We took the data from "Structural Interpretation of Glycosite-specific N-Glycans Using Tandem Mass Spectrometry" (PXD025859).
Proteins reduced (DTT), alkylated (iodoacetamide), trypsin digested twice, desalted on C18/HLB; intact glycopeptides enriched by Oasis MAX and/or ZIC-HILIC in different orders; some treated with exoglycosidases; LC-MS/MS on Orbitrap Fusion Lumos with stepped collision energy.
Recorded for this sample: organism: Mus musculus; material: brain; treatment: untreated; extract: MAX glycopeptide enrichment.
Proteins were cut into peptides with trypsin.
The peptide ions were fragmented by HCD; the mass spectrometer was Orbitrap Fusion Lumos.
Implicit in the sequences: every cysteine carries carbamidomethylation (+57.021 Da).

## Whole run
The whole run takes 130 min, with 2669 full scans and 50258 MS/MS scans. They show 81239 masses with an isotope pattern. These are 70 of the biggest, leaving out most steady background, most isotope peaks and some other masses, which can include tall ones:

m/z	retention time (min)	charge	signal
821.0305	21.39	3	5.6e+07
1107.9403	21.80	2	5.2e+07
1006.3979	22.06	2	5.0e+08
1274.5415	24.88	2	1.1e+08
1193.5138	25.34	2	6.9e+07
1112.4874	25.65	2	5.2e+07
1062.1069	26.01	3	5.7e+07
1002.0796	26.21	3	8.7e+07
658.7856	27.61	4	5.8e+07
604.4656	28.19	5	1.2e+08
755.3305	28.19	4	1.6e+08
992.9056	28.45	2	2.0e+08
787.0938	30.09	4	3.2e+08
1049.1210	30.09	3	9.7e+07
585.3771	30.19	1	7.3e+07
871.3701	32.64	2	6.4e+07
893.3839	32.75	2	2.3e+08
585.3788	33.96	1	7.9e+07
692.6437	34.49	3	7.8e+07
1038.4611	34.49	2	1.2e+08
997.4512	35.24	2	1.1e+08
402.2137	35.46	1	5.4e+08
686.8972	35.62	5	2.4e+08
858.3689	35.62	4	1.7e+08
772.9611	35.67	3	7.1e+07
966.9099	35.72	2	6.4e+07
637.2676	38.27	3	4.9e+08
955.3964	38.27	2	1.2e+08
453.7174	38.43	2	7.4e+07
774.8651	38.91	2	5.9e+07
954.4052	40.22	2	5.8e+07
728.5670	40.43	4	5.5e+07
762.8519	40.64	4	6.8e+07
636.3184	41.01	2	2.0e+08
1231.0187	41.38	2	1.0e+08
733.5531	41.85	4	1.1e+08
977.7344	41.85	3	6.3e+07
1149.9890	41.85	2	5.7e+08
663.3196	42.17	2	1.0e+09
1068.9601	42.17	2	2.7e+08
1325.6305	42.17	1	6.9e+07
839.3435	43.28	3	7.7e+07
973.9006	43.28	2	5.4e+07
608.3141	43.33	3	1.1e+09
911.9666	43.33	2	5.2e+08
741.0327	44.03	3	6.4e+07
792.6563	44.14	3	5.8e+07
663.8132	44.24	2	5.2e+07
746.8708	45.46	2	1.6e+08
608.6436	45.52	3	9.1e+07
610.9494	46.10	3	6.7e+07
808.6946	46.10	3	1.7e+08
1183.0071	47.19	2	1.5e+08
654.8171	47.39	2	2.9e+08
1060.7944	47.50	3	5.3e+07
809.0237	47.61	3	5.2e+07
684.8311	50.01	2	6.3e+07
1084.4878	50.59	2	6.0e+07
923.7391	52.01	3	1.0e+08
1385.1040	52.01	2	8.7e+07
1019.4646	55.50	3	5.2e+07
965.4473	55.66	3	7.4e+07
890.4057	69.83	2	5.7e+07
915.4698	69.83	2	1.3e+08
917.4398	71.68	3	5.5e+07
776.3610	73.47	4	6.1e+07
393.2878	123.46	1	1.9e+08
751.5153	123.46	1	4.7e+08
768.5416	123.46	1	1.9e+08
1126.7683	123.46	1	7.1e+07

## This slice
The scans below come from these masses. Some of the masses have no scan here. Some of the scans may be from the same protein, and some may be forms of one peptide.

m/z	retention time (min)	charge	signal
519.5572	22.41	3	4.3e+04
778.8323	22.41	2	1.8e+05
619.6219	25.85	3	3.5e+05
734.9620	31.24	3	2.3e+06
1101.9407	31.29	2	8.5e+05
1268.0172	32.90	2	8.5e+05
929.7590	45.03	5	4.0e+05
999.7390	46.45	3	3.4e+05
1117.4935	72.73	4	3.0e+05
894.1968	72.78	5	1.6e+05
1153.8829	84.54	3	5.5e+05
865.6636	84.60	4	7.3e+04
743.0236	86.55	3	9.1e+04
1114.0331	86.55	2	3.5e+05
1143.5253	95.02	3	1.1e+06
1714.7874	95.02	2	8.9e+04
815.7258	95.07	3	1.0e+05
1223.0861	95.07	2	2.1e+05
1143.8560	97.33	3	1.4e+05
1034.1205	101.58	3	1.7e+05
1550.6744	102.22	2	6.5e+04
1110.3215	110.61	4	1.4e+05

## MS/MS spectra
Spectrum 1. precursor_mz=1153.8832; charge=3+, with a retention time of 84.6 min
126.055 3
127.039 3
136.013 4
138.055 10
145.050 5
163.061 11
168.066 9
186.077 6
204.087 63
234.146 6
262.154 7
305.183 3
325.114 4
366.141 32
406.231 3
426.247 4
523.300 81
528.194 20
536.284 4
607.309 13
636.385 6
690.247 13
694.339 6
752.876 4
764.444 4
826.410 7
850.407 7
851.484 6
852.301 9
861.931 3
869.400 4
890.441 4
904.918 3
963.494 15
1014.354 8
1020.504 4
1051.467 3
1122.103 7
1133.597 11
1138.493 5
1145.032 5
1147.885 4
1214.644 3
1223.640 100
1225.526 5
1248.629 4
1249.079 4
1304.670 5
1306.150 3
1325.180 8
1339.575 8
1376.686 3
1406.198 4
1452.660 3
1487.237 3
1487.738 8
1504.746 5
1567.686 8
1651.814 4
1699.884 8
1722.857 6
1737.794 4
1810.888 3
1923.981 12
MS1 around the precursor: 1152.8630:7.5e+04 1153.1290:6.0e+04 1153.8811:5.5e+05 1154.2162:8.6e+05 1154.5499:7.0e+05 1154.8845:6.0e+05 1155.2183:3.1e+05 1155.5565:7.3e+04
Fragment ions:
- 234.146: y2 +SK
- 305.183: y3 +A
- 406.231: y4 +T
- 607.309: y7 +GGS
- 694.339: y8 +S
- 1051.467: y11 +DNQ
- 1138.493: y12 +S
- 1225.526: y13 +S
- 1339.575: y14 +N
- 1452.660: y15 +L
- 1567.686: y16 +D
- 1737.794: y18 +GL
- 869.400: y18²⁺
- 904.918: y19²⁺ +A
- 1249.079: y25²⁺
- 536.284: b5
- 850.407: b8 +ENA
- 963.494: b9 +L
- 1020.504: b10 +G
- 1133.597: b11 +L
- 1248.629: b12 +D
- 1376.686: b13 +Q
- 1504.746: b14 +Q
- 752.876: b14²⁺
- 1651.814: b15 +F
- 826.410: b15²⁺
- 1722.857: b16 +A
- 861.931: b16²⁺
- 890.441: b17²⁺ +G
- 1147.885: prec-H2O³⁺
Interpretation: (+42.01)-SHVAVENALGLDQQFAGLDLNSSDNQSGGSTASK
Probability: 99%
Other candidates: -
Source protein: ATP-dependent RNA helicase DDX3X (Ddx3x, Q62167)

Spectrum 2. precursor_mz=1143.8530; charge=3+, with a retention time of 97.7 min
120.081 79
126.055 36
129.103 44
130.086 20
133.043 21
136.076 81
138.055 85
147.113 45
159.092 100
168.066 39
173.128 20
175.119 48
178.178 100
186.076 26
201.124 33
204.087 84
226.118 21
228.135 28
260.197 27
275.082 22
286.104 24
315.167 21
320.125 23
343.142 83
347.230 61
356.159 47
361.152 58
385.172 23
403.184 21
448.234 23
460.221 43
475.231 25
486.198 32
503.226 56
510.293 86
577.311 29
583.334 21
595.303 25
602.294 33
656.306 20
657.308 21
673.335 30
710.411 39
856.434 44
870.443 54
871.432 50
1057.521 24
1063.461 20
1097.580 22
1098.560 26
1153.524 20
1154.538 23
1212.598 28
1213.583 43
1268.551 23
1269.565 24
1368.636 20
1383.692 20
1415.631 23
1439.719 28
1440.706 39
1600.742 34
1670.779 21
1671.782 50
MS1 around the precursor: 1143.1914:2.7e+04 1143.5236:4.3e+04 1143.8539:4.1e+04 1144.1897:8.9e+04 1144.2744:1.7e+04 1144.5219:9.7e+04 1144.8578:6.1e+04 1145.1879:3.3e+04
Fragment ions:
- 147.113: y1 +K
- 260.197: y2 +L
- 347.230: y3 +S
- 510.293: y4 +Y
- 710.411: y6 +SI
- 870.443: y7 +C
- 1098.560: y9 +N(+0.98)I
- 1213.583: y10 +D
- 1383.692: y12 +GL
- 1440.706: y13 +G
- 1600.742: y14 +C
- 1671.782: y15 +A
- 361.152: b3 +SSW
- 460.221: b4 +V
- 129.103: y1-H2O
- 130.086: y1-NH3
- 343.142: b3-H2O
- 173.128: internal SI-CO
- 201.124: internal SI
- 228.135: internal GGL
- 275.082: internal CGG
- 356.159: internal PSGN
- 503.226: internal PSGNF
- 602.294: internal PSGNFV
- 120.081: imm F
- 133.043: imm C(cam)
- 136.076: imm Y
- 159.092: imm W
Interpretation: SSWVMTCAYAPSGNFVACGGLDN(+0.98)ICSIYSLK
Probability: 85%
Other candidates: -
Source protein: Guanine nucleotide-binding protein G(I)/G(S)/G(T) subunit beta-2 (Gnb2, P62880)

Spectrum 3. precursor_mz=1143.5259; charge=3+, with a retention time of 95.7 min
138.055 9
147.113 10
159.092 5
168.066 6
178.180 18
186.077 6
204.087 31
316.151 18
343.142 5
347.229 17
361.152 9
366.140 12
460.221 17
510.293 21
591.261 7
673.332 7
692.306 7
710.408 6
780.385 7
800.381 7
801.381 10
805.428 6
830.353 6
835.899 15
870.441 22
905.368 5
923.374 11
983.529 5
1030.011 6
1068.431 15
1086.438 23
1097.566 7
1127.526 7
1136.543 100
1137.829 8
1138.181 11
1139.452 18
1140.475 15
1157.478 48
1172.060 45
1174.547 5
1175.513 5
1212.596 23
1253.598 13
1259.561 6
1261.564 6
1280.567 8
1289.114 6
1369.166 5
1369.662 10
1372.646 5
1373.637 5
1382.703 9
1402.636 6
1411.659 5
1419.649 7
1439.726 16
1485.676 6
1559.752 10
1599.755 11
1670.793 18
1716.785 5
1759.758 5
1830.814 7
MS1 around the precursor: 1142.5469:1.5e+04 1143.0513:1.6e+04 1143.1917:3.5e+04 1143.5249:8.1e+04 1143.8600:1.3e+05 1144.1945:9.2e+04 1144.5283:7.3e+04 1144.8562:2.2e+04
Against scan 2, the neutral mass is about 0.98 Da lighter. The peaks in common include scan 2's b3, b4, y1, y3, y4, y6 and y7. Shifted by that mass: that scan's y9 to 1097.566, y10 to 1212.596, y12 to 1382.703, y13 to 1439.726, y14 to 1599.755.
Fragment ions:
- 147.113: y1 +K
- 347.229: y3 +SL
- 510.293: y4 +Y
- 710.408: y6 +SI
- 870.441: y7 +C
- 983.529: y8 +I
- 1097.566: y9 +N
- 1212.596: y10 +D
- 1382.703: y12 +GL
- 1439.726: y13 +G
- 1599.755: y14 +C
- 800.381: y14²⁺
- 1670.793: y15 +A
- 835.899: y15²⁺
- 1136.543: y21²⁺
- 1172.060: y22²⁺ +A
- 1253.598: y23²⁺ +Y
- 1289.114: y24²⁺ +A
- 1419.649: y26²⁺ +TC
- 361.152: b3 +SSW
- 460.221: b4 +V
- 591.261: b5 +M
- 692.306: b6 +T
- 923.374: b8 +CA
- 1086.438: b9 +Y
- 1157.478: b10 +A
- 343.142: b3-H2O
- 905.368: b8-H2O
- 1068.431: b9-H2O
- 159.092: imm W
Interpretation: SSWVMTCAYAPSGNFVACGGLDNICSIYSLK
Probability: 99%
Other candidates: -
Source protein: Guanine nucleotide-binding protein G(I)/G(S)/G(T) subunit beta-2 (Gnb2, P62880)

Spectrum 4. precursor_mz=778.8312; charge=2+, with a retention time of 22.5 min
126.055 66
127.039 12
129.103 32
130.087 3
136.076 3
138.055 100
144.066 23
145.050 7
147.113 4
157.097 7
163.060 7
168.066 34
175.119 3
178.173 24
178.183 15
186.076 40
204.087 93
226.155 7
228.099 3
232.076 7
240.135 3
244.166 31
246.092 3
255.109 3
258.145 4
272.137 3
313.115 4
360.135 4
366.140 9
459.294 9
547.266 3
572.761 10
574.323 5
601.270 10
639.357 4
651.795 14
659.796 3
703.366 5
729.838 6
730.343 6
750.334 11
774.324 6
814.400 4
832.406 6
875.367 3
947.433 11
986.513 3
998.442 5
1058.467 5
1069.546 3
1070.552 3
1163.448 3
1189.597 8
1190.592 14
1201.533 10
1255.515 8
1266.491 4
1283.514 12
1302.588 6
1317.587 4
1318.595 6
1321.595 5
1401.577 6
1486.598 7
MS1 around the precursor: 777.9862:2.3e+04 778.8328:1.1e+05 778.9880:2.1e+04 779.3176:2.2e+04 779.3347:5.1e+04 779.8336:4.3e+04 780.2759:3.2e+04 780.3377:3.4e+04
Fragment ions:
- 147.113: y1 +K
- 244.166: y2 +P
- 459.294: y4 +SK
- 574.323: y5 +D
- 703.366: y6 +E
- 832.406: y7 +E
- 947.433: y8 +D
- 157.097: b2 +GV
- 258.145: b3 +T
- 130.087: y1-NH3
- 226.155: y2-H2O
- 814.400: y7-H2O
- 1058.467: y9-NH3
- 572.761: y10-H3PO4²⁺
- 1201.533: y11-H3PO4
- 601.270: y11-H3PO4²⁺
- 1302.588: y12-H3PO4
- 651.795: y12-H3PO4²⁺
- 240.135: b3-H2O
- 129.103: a2
- 729.838: prec-H3PO4²⁺
- 730.343: prec-H3PO4²⁺ iso1
Interpretation: GVTGS(+79.97)QDEEDSKPK
Probability: 99%
Other candidates: -
Source protein: Calnexin (Canx, P35564)

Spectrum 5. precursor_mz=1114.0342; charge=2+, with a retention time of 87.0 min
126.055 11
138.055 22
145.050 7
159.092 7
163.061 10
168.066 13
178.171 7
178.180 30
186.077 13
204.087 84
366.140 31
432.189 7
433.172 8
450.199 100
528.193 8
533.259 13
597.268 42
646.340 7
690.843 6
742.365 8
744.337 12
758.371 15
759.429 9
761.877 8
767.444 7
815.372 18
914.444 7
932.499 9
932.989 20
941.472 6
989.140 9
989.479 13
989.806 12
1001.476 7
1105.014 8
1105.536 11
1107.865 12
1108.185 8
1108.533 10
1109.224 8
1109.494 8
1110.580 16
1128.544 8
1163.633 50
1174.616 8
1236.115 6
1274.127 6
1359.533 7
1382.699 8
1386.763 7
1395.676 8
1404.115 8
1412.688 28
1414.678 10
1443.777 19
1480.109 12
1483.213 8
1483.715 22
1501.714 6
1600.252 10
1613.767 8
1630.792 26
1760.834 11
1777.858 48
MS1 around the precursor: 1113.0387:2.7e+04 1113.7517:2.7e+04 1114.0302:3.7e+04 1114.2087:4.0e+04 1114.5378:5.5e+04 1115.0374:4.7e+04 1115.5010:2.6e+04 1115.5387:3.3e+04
Fragment ions:
- 450.199: y4
- 597.268: y5 +F
- 744.337: y6 +F
- 815.372: y7 +A
- 914.444: y8 +V
- 1414.678: y13
- 1128.544: b10
- 1412.688: b13 +NAV
- 1483.715: b14 +A
- 742.365: b14²⁺
- 1630.792: b15 +F
- 1777.858: b16 +F
- 432.189: y4-H2O
- 433.172: y4-NH3
- 1613.767: b15-NH3
- 1760.834: b16-NH3
- 1105.014: prec-H2O²⁺
Interpretation: QTFIGHESDINAVAFFPNGY
Probability: 90%
Other candidates: -
Source protein: Guanine nucleotide-binding protein G(I)/G(S)/G(T) subunit beta-2 (Gnb2, P62880)

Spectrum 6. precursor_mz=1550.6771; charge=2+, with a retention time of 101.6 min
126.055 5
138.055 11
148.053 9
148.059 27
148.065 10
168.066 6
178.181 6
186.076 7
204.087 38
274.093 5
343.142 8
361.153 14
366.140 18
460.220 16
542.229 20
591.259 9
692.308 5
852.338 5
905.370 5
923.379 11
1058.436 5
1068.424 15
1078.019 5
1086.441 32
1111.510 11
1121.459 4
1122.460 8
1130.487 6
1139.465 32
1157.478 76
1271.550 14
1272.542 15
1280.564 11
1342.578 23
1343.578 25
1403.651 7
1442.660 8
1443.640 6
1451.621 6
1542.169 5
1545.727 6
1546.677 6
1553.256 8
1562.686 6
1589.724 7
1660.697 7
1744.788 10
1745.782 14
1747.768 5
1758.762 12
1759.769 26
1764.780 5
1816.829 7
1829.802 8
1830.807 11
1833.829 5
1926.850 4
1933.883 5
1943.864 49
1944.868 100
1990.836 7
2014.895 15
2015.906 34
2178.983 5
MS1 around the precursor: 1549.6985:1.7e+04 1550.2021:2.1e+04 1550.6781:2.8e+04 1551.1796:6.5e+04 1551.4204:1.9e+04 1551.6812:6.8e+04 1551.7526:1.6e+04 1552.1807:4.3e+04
Against scan 3, the neutral mass is about 328.22 Da lighter. The peaks in common include that scan's b3, b4, b5, b6, b8, b9 and b10. Moved by the same mass: that scan's y7 to 542.229 (y4 here), y13 to 1111.510 (y10 here), y14 to 1271.550 (y11 here), y15 to 1342.578 (y12 here).
Fragment ions:
- 542.229: y4
- 1111.510: y10
- 1271.550: y11 +C
- 1342.578: y12 +A
- 1759.769: y16
- 1943.864: y18 +PS
- 2014.895: y19 +A
- 361.153: b3 +SSW
- 460.220: b4 +V
- 591.259: b5 +M
- 692.308: b6 +T
- 852.338: b7 +C
- 923.379: b8 +A
- 1086.441: b9 +Y
- 1157.478: b10 +A
- 1758.762: b16
- 1829.802: b17 +A
- 1926.850: y18-NH3
- 343.142: b3-H2O
- 905.370: b8-H2O
- 1068.424: b9-H2O
- 1139.465: b10-H2O
- 1542.169: prec-NH3²⁺
- 1272.542: y11 iso1
- 1343.578: y12 iso1
- 1830.807: b17 iso1
- 1944.868: y18 iso1
- 2015.906: y19 iso1
Interpretation: SSWVMTCAYAPSGNFVACGGLDNICSIY
Probability: 90%
Other candidates: -
Source protein: Guanine nucleotide-binding protein G(I)/G(S)/G(T) subunit beta-2 (Gnb2, P62880)

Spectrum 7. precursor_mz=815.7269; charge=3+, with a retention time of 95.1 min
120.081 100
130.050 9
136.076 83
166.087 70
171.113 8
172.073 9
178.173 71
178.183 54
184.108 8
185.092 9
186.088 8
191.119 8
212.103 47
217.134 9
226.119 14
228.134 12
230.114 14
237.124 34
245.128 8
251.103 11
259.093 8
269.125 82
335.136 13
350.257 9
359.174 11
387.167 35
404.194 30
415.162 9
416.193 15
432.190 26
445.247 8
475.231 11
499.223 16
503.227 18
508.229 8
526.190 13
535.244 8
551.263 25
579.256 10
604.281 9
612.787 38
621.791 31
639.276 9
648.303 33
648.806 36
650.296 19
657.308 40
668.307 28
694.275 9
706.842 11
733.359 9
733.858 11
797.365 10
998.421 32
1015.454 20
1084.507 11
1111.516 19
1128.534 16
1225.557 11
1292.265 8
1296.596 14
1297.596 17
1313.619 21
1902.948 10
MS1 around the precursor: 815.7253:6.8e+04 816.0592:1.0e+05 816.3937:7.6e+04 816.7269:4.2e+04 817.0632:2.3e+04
Fragment ions:
- 166.087: y1 +F
- 237.124: y2 +A
- 668.307: y6
- 230.114: b2 +QT
- 1015.454: b9
- 508.229: b9²⁺
- 1128.534: b10 +I
- 621.791: b11²⁺ +N
- 1313.619: b12 +A
- 657.308: b12²⁺
- 706.842: b13²⁺ +V
- 212.103: b2-H2O
- 359.174: b3-H2O
- 998.421: b9-NH3
- 499.223: b9-H2O²⁺
- 1111.516: b10-NH3
- 1225.557: b11-NH3
- 612.787: b11-H2O²⁺
- 1296.596: b12-NH3
- 648.303: b12-H2O²⁺
- 648.806: b12-NH3²⁺
- 733.359: b14-H2O²⁺
- 733.858: b14-NH3²⁺
- 171.113: internal IG
- 172.073: internal NG
- 186.088: internal NA
- 217.134: internal FP-CO
- 228.134: internal IN
- 245.128: internal FP
- 269.125: internal PNG
- 335.136: internal NGY
- 416.193: internal FPNG
- 432.190: internal PNGY
- 503.227: internal PNGYA
- 120.081: imm F
- 136.076: imm Y
- 1297.596: b12-NH3 iso1
Interpretation: QTFIGHESDINAVAFFPNGYAF
Probability: 90%
Other candidates: -
Source protein: Guanine nucleotide-binding protein G(I)/G(S)/G(T) subunit beta-2 (Gnb2, P62880)

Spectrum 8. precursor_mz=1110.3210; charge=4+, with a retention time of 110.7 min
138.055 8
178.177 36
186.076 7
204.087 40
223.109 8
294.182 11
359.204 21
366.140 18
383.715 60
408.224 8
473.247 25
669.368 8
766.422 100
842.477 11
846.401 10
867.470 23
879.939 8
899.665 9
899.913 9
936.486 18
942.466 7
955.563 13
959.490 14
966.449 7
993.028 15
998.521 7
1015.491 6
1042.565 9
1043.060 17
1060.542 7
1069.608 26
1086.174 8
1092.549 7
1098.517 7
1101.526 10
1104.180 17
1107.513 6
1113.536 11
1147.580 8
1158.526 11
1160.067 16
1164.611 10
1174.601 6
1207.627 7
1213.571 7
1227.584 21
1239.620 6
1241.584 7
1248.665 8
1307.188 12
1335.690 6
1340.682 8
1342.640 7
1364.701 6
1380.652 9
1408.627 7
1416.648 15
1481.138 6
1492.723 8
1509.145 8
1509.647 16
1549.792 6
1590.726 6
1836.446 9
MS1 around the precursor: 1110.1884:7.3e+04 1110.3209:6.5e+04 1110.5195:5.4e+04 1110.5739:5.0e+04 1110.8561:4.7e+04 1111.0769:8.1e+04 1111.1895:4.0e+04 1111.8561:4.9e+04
Fragment ions:
- 359.204: y3 +PSR
- 473.247: y4 +N
- 669.368: y6 +PV
- 766.422: y7 +P
- 383.715: y7²⁺
- 867.470: y8 +T
- 998.521: y9 +M
- 1113.536: y10 +D
- 1227.584: y11 +N
- 1340.682: y12 +L
- 842.477: b7
- 955.563: b8 +L
- 1069.608: b9 +N
- 879.939: b15²⁺
- 936.486: b16²⁺ +I
- 993.028: b17²⁺ +L
- 1042.565: b18²⁺ +V
- 1207.627: b21²⁺ +DQS
- 1836.446: b33²⁺
- 1549.792: y14-H2O
- 294.182: internal PPV
- 408.224: internal PPVN
- 1043.060: b18²⁺ iso1
Interpretation: THLYTLILNPDNSFEILVDQSVVNSGNLLNDMTPPVNPSR picked at isotope +1
Probability: 65%
Other candidates: THLYTLILNPDNSFEILVDQSVVN(+0.98)SGNLLNDMTPPVNPSR - 10%; THLYTLILNPDNSFEILVDQ(+0.98)SVVNSGNLLNDMTPPVNPSR - 10%; THLYTLILNPDNSFEILVDQSVVNSGN(+0.98)LLNDMTPPVNPSR - 5%
Source protein: Calnexin (Canx, P35564)

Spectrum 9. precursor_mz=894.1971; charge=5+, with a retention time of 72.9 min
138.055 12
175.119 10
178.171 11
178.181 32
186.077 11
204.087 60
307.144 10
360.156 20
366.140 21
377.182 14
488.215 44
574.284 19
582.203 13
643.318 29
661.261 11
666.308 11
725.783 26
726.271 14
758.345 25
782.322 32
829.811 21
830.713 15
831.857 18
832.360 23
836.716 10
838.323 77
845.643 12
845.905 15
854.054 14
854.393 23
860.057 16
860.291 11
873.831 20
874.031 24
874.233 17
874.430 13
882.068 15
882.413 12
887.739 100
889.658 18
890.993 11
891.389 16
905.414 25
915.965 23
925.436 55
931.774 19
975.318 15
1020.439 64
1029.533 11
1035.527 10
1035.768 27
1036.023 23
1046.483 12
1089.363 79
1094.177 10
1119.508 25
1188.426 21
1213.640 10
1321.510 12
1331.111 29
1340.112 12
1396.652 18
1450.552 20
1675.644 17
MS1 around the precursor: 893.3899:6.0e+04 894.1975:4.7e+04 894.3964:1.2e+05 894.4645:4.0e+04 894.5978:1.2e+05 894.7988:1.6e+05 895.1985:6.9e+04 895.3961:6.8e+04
Fragment ions:
- 307.144: y2 +CK
- 582.203: y4 +CD
- 860.291: y6 +DY
- 975.318: y7 +D
- 1089.363: y8 +N
- 1188.426: y9 +V
- 1675.644: y13
- 838.323: y13²⁺
- 860.057: b23³⁺
- 1340.112: b24²⁺ +T
- 1396.652: b25²⁺ +I
- 829.811: y13-NH3²⁺
- 1331.111: b24-H2O²⁺
- 360.156: internal PFD
- 488.215: internal PFDQ
Interpretation: GVSLSNHHFYEESKPFTCLDGTATIPFDQVNDDYCDCK
Probability: 60%
Other candidates: -
Source protein: Isoform 2 of Glucosidase 2 subunit beta (Prkcsh, O08795-2) (or a close relative), if the peptide is right

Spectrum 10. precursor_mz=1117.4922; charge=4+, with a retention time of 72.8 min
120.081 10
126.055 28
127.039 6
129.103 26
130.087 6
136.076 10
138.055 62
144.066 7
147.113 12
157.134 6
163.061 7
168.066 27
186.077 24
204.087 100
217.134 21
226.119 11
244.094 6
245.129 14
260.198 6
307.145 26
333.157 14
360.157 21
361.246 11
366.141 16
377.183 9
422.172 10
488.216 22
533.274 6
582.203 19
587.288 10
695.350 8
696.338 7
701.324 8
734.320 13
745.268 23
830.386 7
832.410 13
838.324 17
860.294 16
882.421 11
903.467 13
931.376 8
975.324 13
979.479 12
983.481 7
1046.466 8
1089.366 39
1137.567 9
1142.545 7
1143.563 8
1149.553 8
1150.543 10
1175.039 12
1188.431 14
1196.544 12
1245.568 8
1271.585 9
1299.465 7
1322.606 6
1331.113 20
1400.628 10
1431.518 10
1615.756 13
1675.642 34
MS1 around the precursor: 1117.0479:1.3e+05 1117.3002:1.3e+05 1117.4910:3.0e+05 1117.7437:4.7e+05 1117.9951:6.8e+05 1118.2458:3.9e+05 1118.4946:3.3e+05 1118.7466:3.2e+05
Fragment ions:
- 147.113: y1 +K
- 307.145: y2 +C
- 422.172: y3 +D
- 582.203: y4 +C
- 745.268: y5 +Y
- 860.294: y6 +D
- 975.324: y7 +D
- 1089.366: y8 +N
- 1188.431: y9 +V
- 1431.518: y11 +DQ
- 1675.642: y13 +PF
- 838.324: y13²⁺
- 695.350: b7
- 832.410: b8 +H
- 979.479: b9 +F
- 1142.545: b10 +Y
- 1271.585: b11 +E
- 1400.628: b12 +E
- 1615.756: b14 +SK
- 1175.039: b20²⁺
- 130.087: y1-NH3
- 1299.465: y10-NH3
- 226.119: b3-H2O
- 1245.568: b22-NH3²⁺
- 1331.113: b24-H2O²⁺
- 129.103: a2
- 217.134: internal PF-CO
- 244.094: internal DQ
- 245.129: internal PF
- 360.157: internal PFD
- 488.216: internal PFDQ
- 587.288: internal PFDQV
- 701.324: internal PFDQVN
- 734.320: internal PFTCLD
- 120.081: imm F
- 136.076: imm Y
Interpretation: GVSLSNHHFYEESKPFTCLDGTATIPFDQVNDDYCDCK
Probability: 99%
Other candidates: -
Source protein: Isoform 2 of Glucosidase 2 subunit beta (Prkcsh, O08795-2) (or a close relative)

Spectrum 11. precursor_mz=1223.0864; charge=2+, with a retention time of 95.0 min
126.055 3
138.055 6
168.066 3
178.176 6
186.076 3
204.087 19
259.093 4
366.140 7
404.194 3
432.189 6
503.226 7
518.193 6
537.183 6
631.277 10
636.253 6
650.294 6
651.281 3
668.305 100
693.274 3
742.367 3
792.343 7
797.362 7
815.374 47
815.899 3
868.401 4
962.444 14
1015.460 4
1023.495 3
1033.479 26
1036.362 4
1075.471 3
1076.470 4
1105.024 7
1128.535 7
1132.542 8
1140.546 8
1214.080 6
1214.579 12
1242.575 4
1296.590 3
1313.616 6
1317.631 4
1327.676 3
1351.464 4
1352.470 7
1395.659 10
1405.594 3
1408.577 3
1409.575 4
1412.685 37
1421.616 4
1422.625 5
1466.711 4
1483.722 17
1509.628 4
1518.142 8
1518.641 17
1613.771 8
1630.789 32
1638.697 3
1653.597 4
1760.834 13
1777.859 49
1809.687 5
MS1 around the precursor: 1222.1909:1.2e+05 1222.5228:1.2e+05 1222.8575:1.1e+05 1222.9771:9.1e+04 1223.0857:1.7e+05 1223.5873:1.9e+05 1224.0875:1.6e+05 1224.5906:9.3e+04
The same neutral mass as scan 7, in a different charge state and at about the same time. Recurring here: scan 7's b9, b10, b12 and y6.
Fragment ions:
- 668.305: y6
- 815.374: y7 +F
- 962.444: y8 +F
- 1033.479: y9 +A
- 1132.542: y10 +V
- 1317.631: y12 +NA
- 1015.460: b9
- 1128.535: b10 +I
- 1242.575: b11 +N
- 1313.616: b12 +A
- 1412.685: b13 +V
- 1483.722: b14 +A
- 742.367: b14²⁺
- 1630.789: b15 +F
- 815.899: b15²⁺
- 1777.859: b16 +F
- 1023.495: b19²⁺ +PNG
- 1105.024: b20²⁺ +Y
- 1140.546: b21²⁺ +A
- 651.281: y6-NH3
- 1296.590: b12-NH3
- 1395.659: b13-NH3
- 1613.771: b15-NH3
- 1760.834: b16-NH3
- 1214.080: prec-H2O²⁺
- 1214.579: prec-NH3²⁺
- 432.189: internal PNGY
- 503.226: internal PNGYA
Interpretation: QTFIGHESDINAVAFFPNGYAF
Probability: 99%
Other candidates: -
Source protein: Guanine nucleotide-binding protein G(I)/G(S)/G(T) subunit beta-2 (Gnb2, P62880)

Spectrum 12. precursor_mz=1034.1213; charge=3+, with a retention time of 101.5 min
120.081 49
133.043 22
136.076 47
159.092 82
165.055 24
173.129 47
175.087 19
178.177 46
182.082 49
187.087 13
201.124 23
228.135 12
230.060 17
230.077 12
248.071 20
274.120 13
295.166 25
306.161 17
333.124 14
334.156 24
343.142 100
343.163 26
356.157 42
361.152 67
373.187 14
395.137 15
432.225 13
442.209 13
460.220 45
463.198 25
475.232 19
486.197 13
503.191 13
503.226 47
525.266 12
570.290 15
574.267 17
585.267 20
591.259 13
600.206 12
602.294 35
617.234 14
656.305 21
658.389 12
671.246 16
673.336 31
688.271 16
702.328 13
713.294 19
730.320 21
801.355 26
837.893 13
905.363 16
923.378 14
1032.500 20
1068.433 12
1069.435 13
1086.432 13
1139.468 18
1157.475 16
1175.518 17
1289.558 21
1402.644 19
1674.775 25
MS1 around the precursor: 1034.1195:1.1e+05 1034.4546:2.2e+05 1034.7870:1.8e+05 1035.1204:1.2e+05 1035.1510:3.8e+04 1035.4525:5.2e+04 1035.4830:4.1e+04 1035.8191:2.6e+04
Same neutral mass as scan 6, at another charge and at about the same time. The peaks in common include that scan's b3, b4, b5, b8, b9 and b10.
Fragment ions:
- 182.082: y1 +Y
- 295.166: y2 +I
- 361.152: b3 +SSW
- 460.220: b4 +V
- 591.259: b5 +M
- 923.378: b8 +TCA
- 1086.432: b9 +Y
- 1157.475: b10 +A
- 343.142: b3-H2O
- 442.209: b4-H2O
- 905.363: b8-H2O
- 1068.433: b9-H2O
- 1139.468: b10-H2O
- 432.225: a4
- 228.135: internal GGL
- 333.124: internal TCA
- 343.163: internal LDN
- 356.157: internal PSGN
- 373.187: internal SWV
- 395.137: internal CAY
- 503.191: internal DNIC
- 503.226: internal PSGNF
- 602.294: internal PSGNFV
- 120.081: imm F
- 133.043: imm C(cam)
- 136.076: imm Y
- 159.092: imm W
- 1069.435: b9-H2O iso1
Interpretation: SSWVMTCAYAPSGNFVACGGLDNICSIY
Probability: 90%
Other candidates: -
Source protein: Guanine nucleotide-binding protein G(I)/G(S)/G(T) subunit beta-2 (Gnb2, P62880)

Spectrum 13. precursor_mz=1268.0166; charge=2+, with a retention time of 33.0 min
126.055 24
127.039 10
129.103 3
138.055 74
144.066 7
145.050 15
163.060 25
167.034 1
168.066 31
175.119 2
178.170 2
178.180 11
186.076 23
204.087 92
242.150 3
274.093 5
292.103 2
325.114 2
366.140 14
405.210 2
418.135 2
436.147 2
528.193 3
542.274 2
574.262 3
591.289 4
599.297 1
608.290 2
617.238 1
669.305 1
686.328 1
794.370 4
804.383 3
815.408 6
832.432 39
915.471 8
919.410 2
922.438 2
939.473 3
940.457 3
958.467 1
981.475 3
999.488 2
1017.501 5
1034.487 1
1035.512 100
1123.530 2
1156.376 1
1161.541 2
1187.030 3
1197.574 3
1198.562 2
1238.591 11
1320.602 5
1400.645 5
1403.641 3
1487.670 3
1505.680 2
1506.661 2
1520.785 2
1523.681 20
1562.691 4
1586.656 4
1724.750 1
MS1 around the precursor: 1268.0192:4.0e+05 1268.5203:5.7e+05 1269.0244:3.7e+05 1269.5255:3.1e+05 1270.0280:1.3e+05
Fragment ions:
- 405.210: y4
- 591.289: y5 +W
- 242.150: b2 +LQ
- 542.274: b4 +WN
- 599.297: b5 +G
- 686.328: b6 +S
- 129.103: y1-H2O
- 574.262: y5-NH3
- 669.305: b6-NH3
- 138.055: HexNAc fragment oxonium
- 144.066: HexNAc fragment oxonium
- 168.066: HexNAc-2H2O oxonium
- 186.076: HexNAc-H2O oxonium
- 204.087: HexNAc oxonium
- 366.140: HexHexNAc oxonium
- 528.193: Hex2HexNAc oxonium
- 832.432: Y0
- 1035.512: Y1
- 1238.591: Y2
- 1400.645: Y3
- 1562.691: Y4
- 1724.750: Y5
Interpretation: LQWNGSK with an N-glycan of about 1703 Da, composition not settled
Probability: 90%
Other candidates: -
Source protein: Sodium channel regulatory subunit beta-3 (Scn3b, Q8BHK2)

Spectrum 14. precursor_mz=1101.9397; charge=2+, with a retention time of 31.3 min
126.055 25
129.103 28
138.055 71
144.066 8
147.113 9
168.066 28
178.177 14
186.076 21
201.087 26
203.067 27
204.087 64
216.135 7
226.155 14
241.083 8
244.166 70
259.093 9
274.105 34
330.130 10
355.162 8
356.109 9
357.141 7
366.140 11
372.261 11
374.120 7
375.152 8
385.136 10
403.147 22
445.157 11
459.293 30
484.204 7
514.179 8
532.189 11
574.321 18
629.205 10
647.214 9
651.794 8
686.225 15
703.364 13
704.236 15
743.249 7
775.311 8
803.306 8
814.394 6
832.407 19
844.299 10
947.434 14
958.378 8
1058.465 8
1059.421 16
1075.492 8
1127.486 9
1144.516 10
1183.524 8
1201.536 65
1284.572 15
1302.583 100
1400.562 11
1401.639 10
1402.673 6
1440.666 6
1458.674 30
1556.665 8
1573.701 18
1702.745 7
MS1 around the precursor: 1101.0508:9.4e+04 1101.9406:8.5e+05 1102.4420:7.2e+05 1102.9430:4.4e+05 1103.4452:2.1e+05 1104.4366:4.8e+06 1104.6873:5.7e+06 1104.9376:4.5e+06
Relative to scan 4, the neutral mass is about 646.22 Da heavier. Recurring here: scan 4's y1, y2, y4, y5, y6, y7 and y8. Shifted by that mass: scan 4's b2 to 803.306 (b8 here).
Fragment ions:
- 147.113: y1 +K
- 244.166: y2 +P
- 372.261: y3 +K
- 459.293: y4 +S
- 574.321: y5 +D
- 703.364: y6 +E
- 832.407: y7 +E
- 947.434: y8 +D
- 1075.492: y9 +Q
- 1400.562: y12 +TGS(+79.97)
- 203.067: b2 +SD
- 274.105: b3 +A
- 403.147: b4 +E
- 532.189: b5 +E
- 647.214: b6 +D
- 704.236: b7 +G
- 803.306: b8 +V
- 129.103: y1-H2O
- 226.155: y2-H2O
- 814.394: y7-H2O
- 1058.465: y9-NH3
- 1144.516: y10-H3PO4
- 1201.536: y11-H3PO4
- 1302.583: y12-H3PO4
- 651.794: y12-H3PO4²⁺
- 1458.674: y14-H3PO4
- 1573.701: y15-H3PO4
- 1702.745: y16-H3PO4
- 385.136: b4-H2O
- 514.179: b5-H2O
- 629.205: b6-H2O
- 686.225: b7-H2O
- 375.152: a4
- 775.311: a8
- 201.087: internal AE
- 216.135: internal SK
- 241.083: internal EE-H2O
- 259.093: internal EE
- 330.130: internal AEE
- 356.109: internal EED-H2O
- 374.120: internal EED
- 445.157: internal DAEE
Interpretation: SDAEEDGVTGS(+79.97)QDEEDSKPK
Probability: 98%
Other candidates: -
Source protein: Calnexin (Canx, P35564)

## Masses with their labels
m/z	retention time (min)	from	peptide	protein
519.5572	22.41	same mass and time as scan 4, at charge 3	GVTGS(+79.97)QDEEDSKPK	Canx
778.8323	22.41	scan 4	GVTGS(+79.97)QDEEDSKPK	Canx
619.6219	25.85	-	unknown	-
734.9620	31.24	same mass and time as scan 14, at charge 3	SDAEEDGVTGS(+79.97)QDEEDSKPK	Canx
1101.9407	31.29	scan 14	SDAEEDGVTGS(+79.97)QDEEDSKPK	Canx
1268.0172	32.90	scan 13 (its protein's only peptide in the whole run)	LQWNGSK plus an N-glycan near 1703 Da; its composition is open	Scn3b (rests on one peptide)
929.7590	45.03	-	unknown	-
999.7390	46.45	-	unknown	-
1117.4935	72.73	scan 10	GVSLSNHHFYEESKPFTCLDGTATIPFDQVNDDYCDCK	Prkcsh (or a close relative)
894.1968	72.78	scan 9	GVSLSNHHFYEESKPFTCLDGTATIPFDQVNDDYCDCK (uncertain)	Prkcsh (or a close relative), if the peptide is right
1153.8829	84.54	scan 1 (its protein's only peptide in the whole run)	(+42.01)-SHVAVENALGLDQQFAGLDLNSSDNQSGGSTASK	Ddx3x (rests on one peptide)
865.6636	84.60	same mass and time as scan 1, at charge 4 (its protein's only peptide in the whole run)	(+42.01)-SHVAVENALGLDQQFAGLDLNSSDNQSGGSTASK	Ddx3x (rests on one peptide)
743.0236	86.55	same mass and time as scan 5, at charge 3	QTFIGHESDINAVAFFPNGY	Gnb2
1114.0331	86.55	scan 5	QTFIGHESDINAVAFFPNGY	Gnb2
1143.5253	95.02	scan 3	SSWVMTCAYAPSGNFVACGGLDNICSIYSLK	Gnb2
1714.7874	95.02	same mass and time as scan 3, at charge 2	SSWVMTCAYAPSGNFVACGGLDNICSIYSLK	Gnb2
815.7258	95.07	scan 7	QTFIGHESDINAVAFFPNGYAF	Gnb2
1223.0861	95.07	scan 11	QTFIGHESDINAVAFFPNGYAF	Gnb2
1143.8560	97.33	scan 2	SSWVMTCAYAPSGNFVACGGLDN(+0.98)ICSIYSLK	Gnb2
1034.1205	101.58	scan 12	SSWVMTCAYAPSGNFVACGGLDNICSIY	Gnb2
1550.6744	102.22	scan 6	SSWVMTCAYAPSGNFVACGGLDNICSIY	Gnb2
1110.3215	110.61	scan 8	THLYTLILNPDNSFEILVDQSVVNSGNLLNDMTPPVNPSR picked at isotope +1 (modification uncertain)	Canx

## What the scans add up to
- Scans 2, 3, 5, 6, 7, 11 and 12: 4 peptides of Guanine nucleotide-binding protein G(I)/G(S)/G(T) subunit beta-2 (Gnb2, P62880). These scans cover residues 97-127 and 220-241 of its 340 residues.
- Scans 4, 8 and 14: 3 peptides of Calnexin (Canx, P35564). These scans cover residues 236-275 and 553-572 of its 591 residues.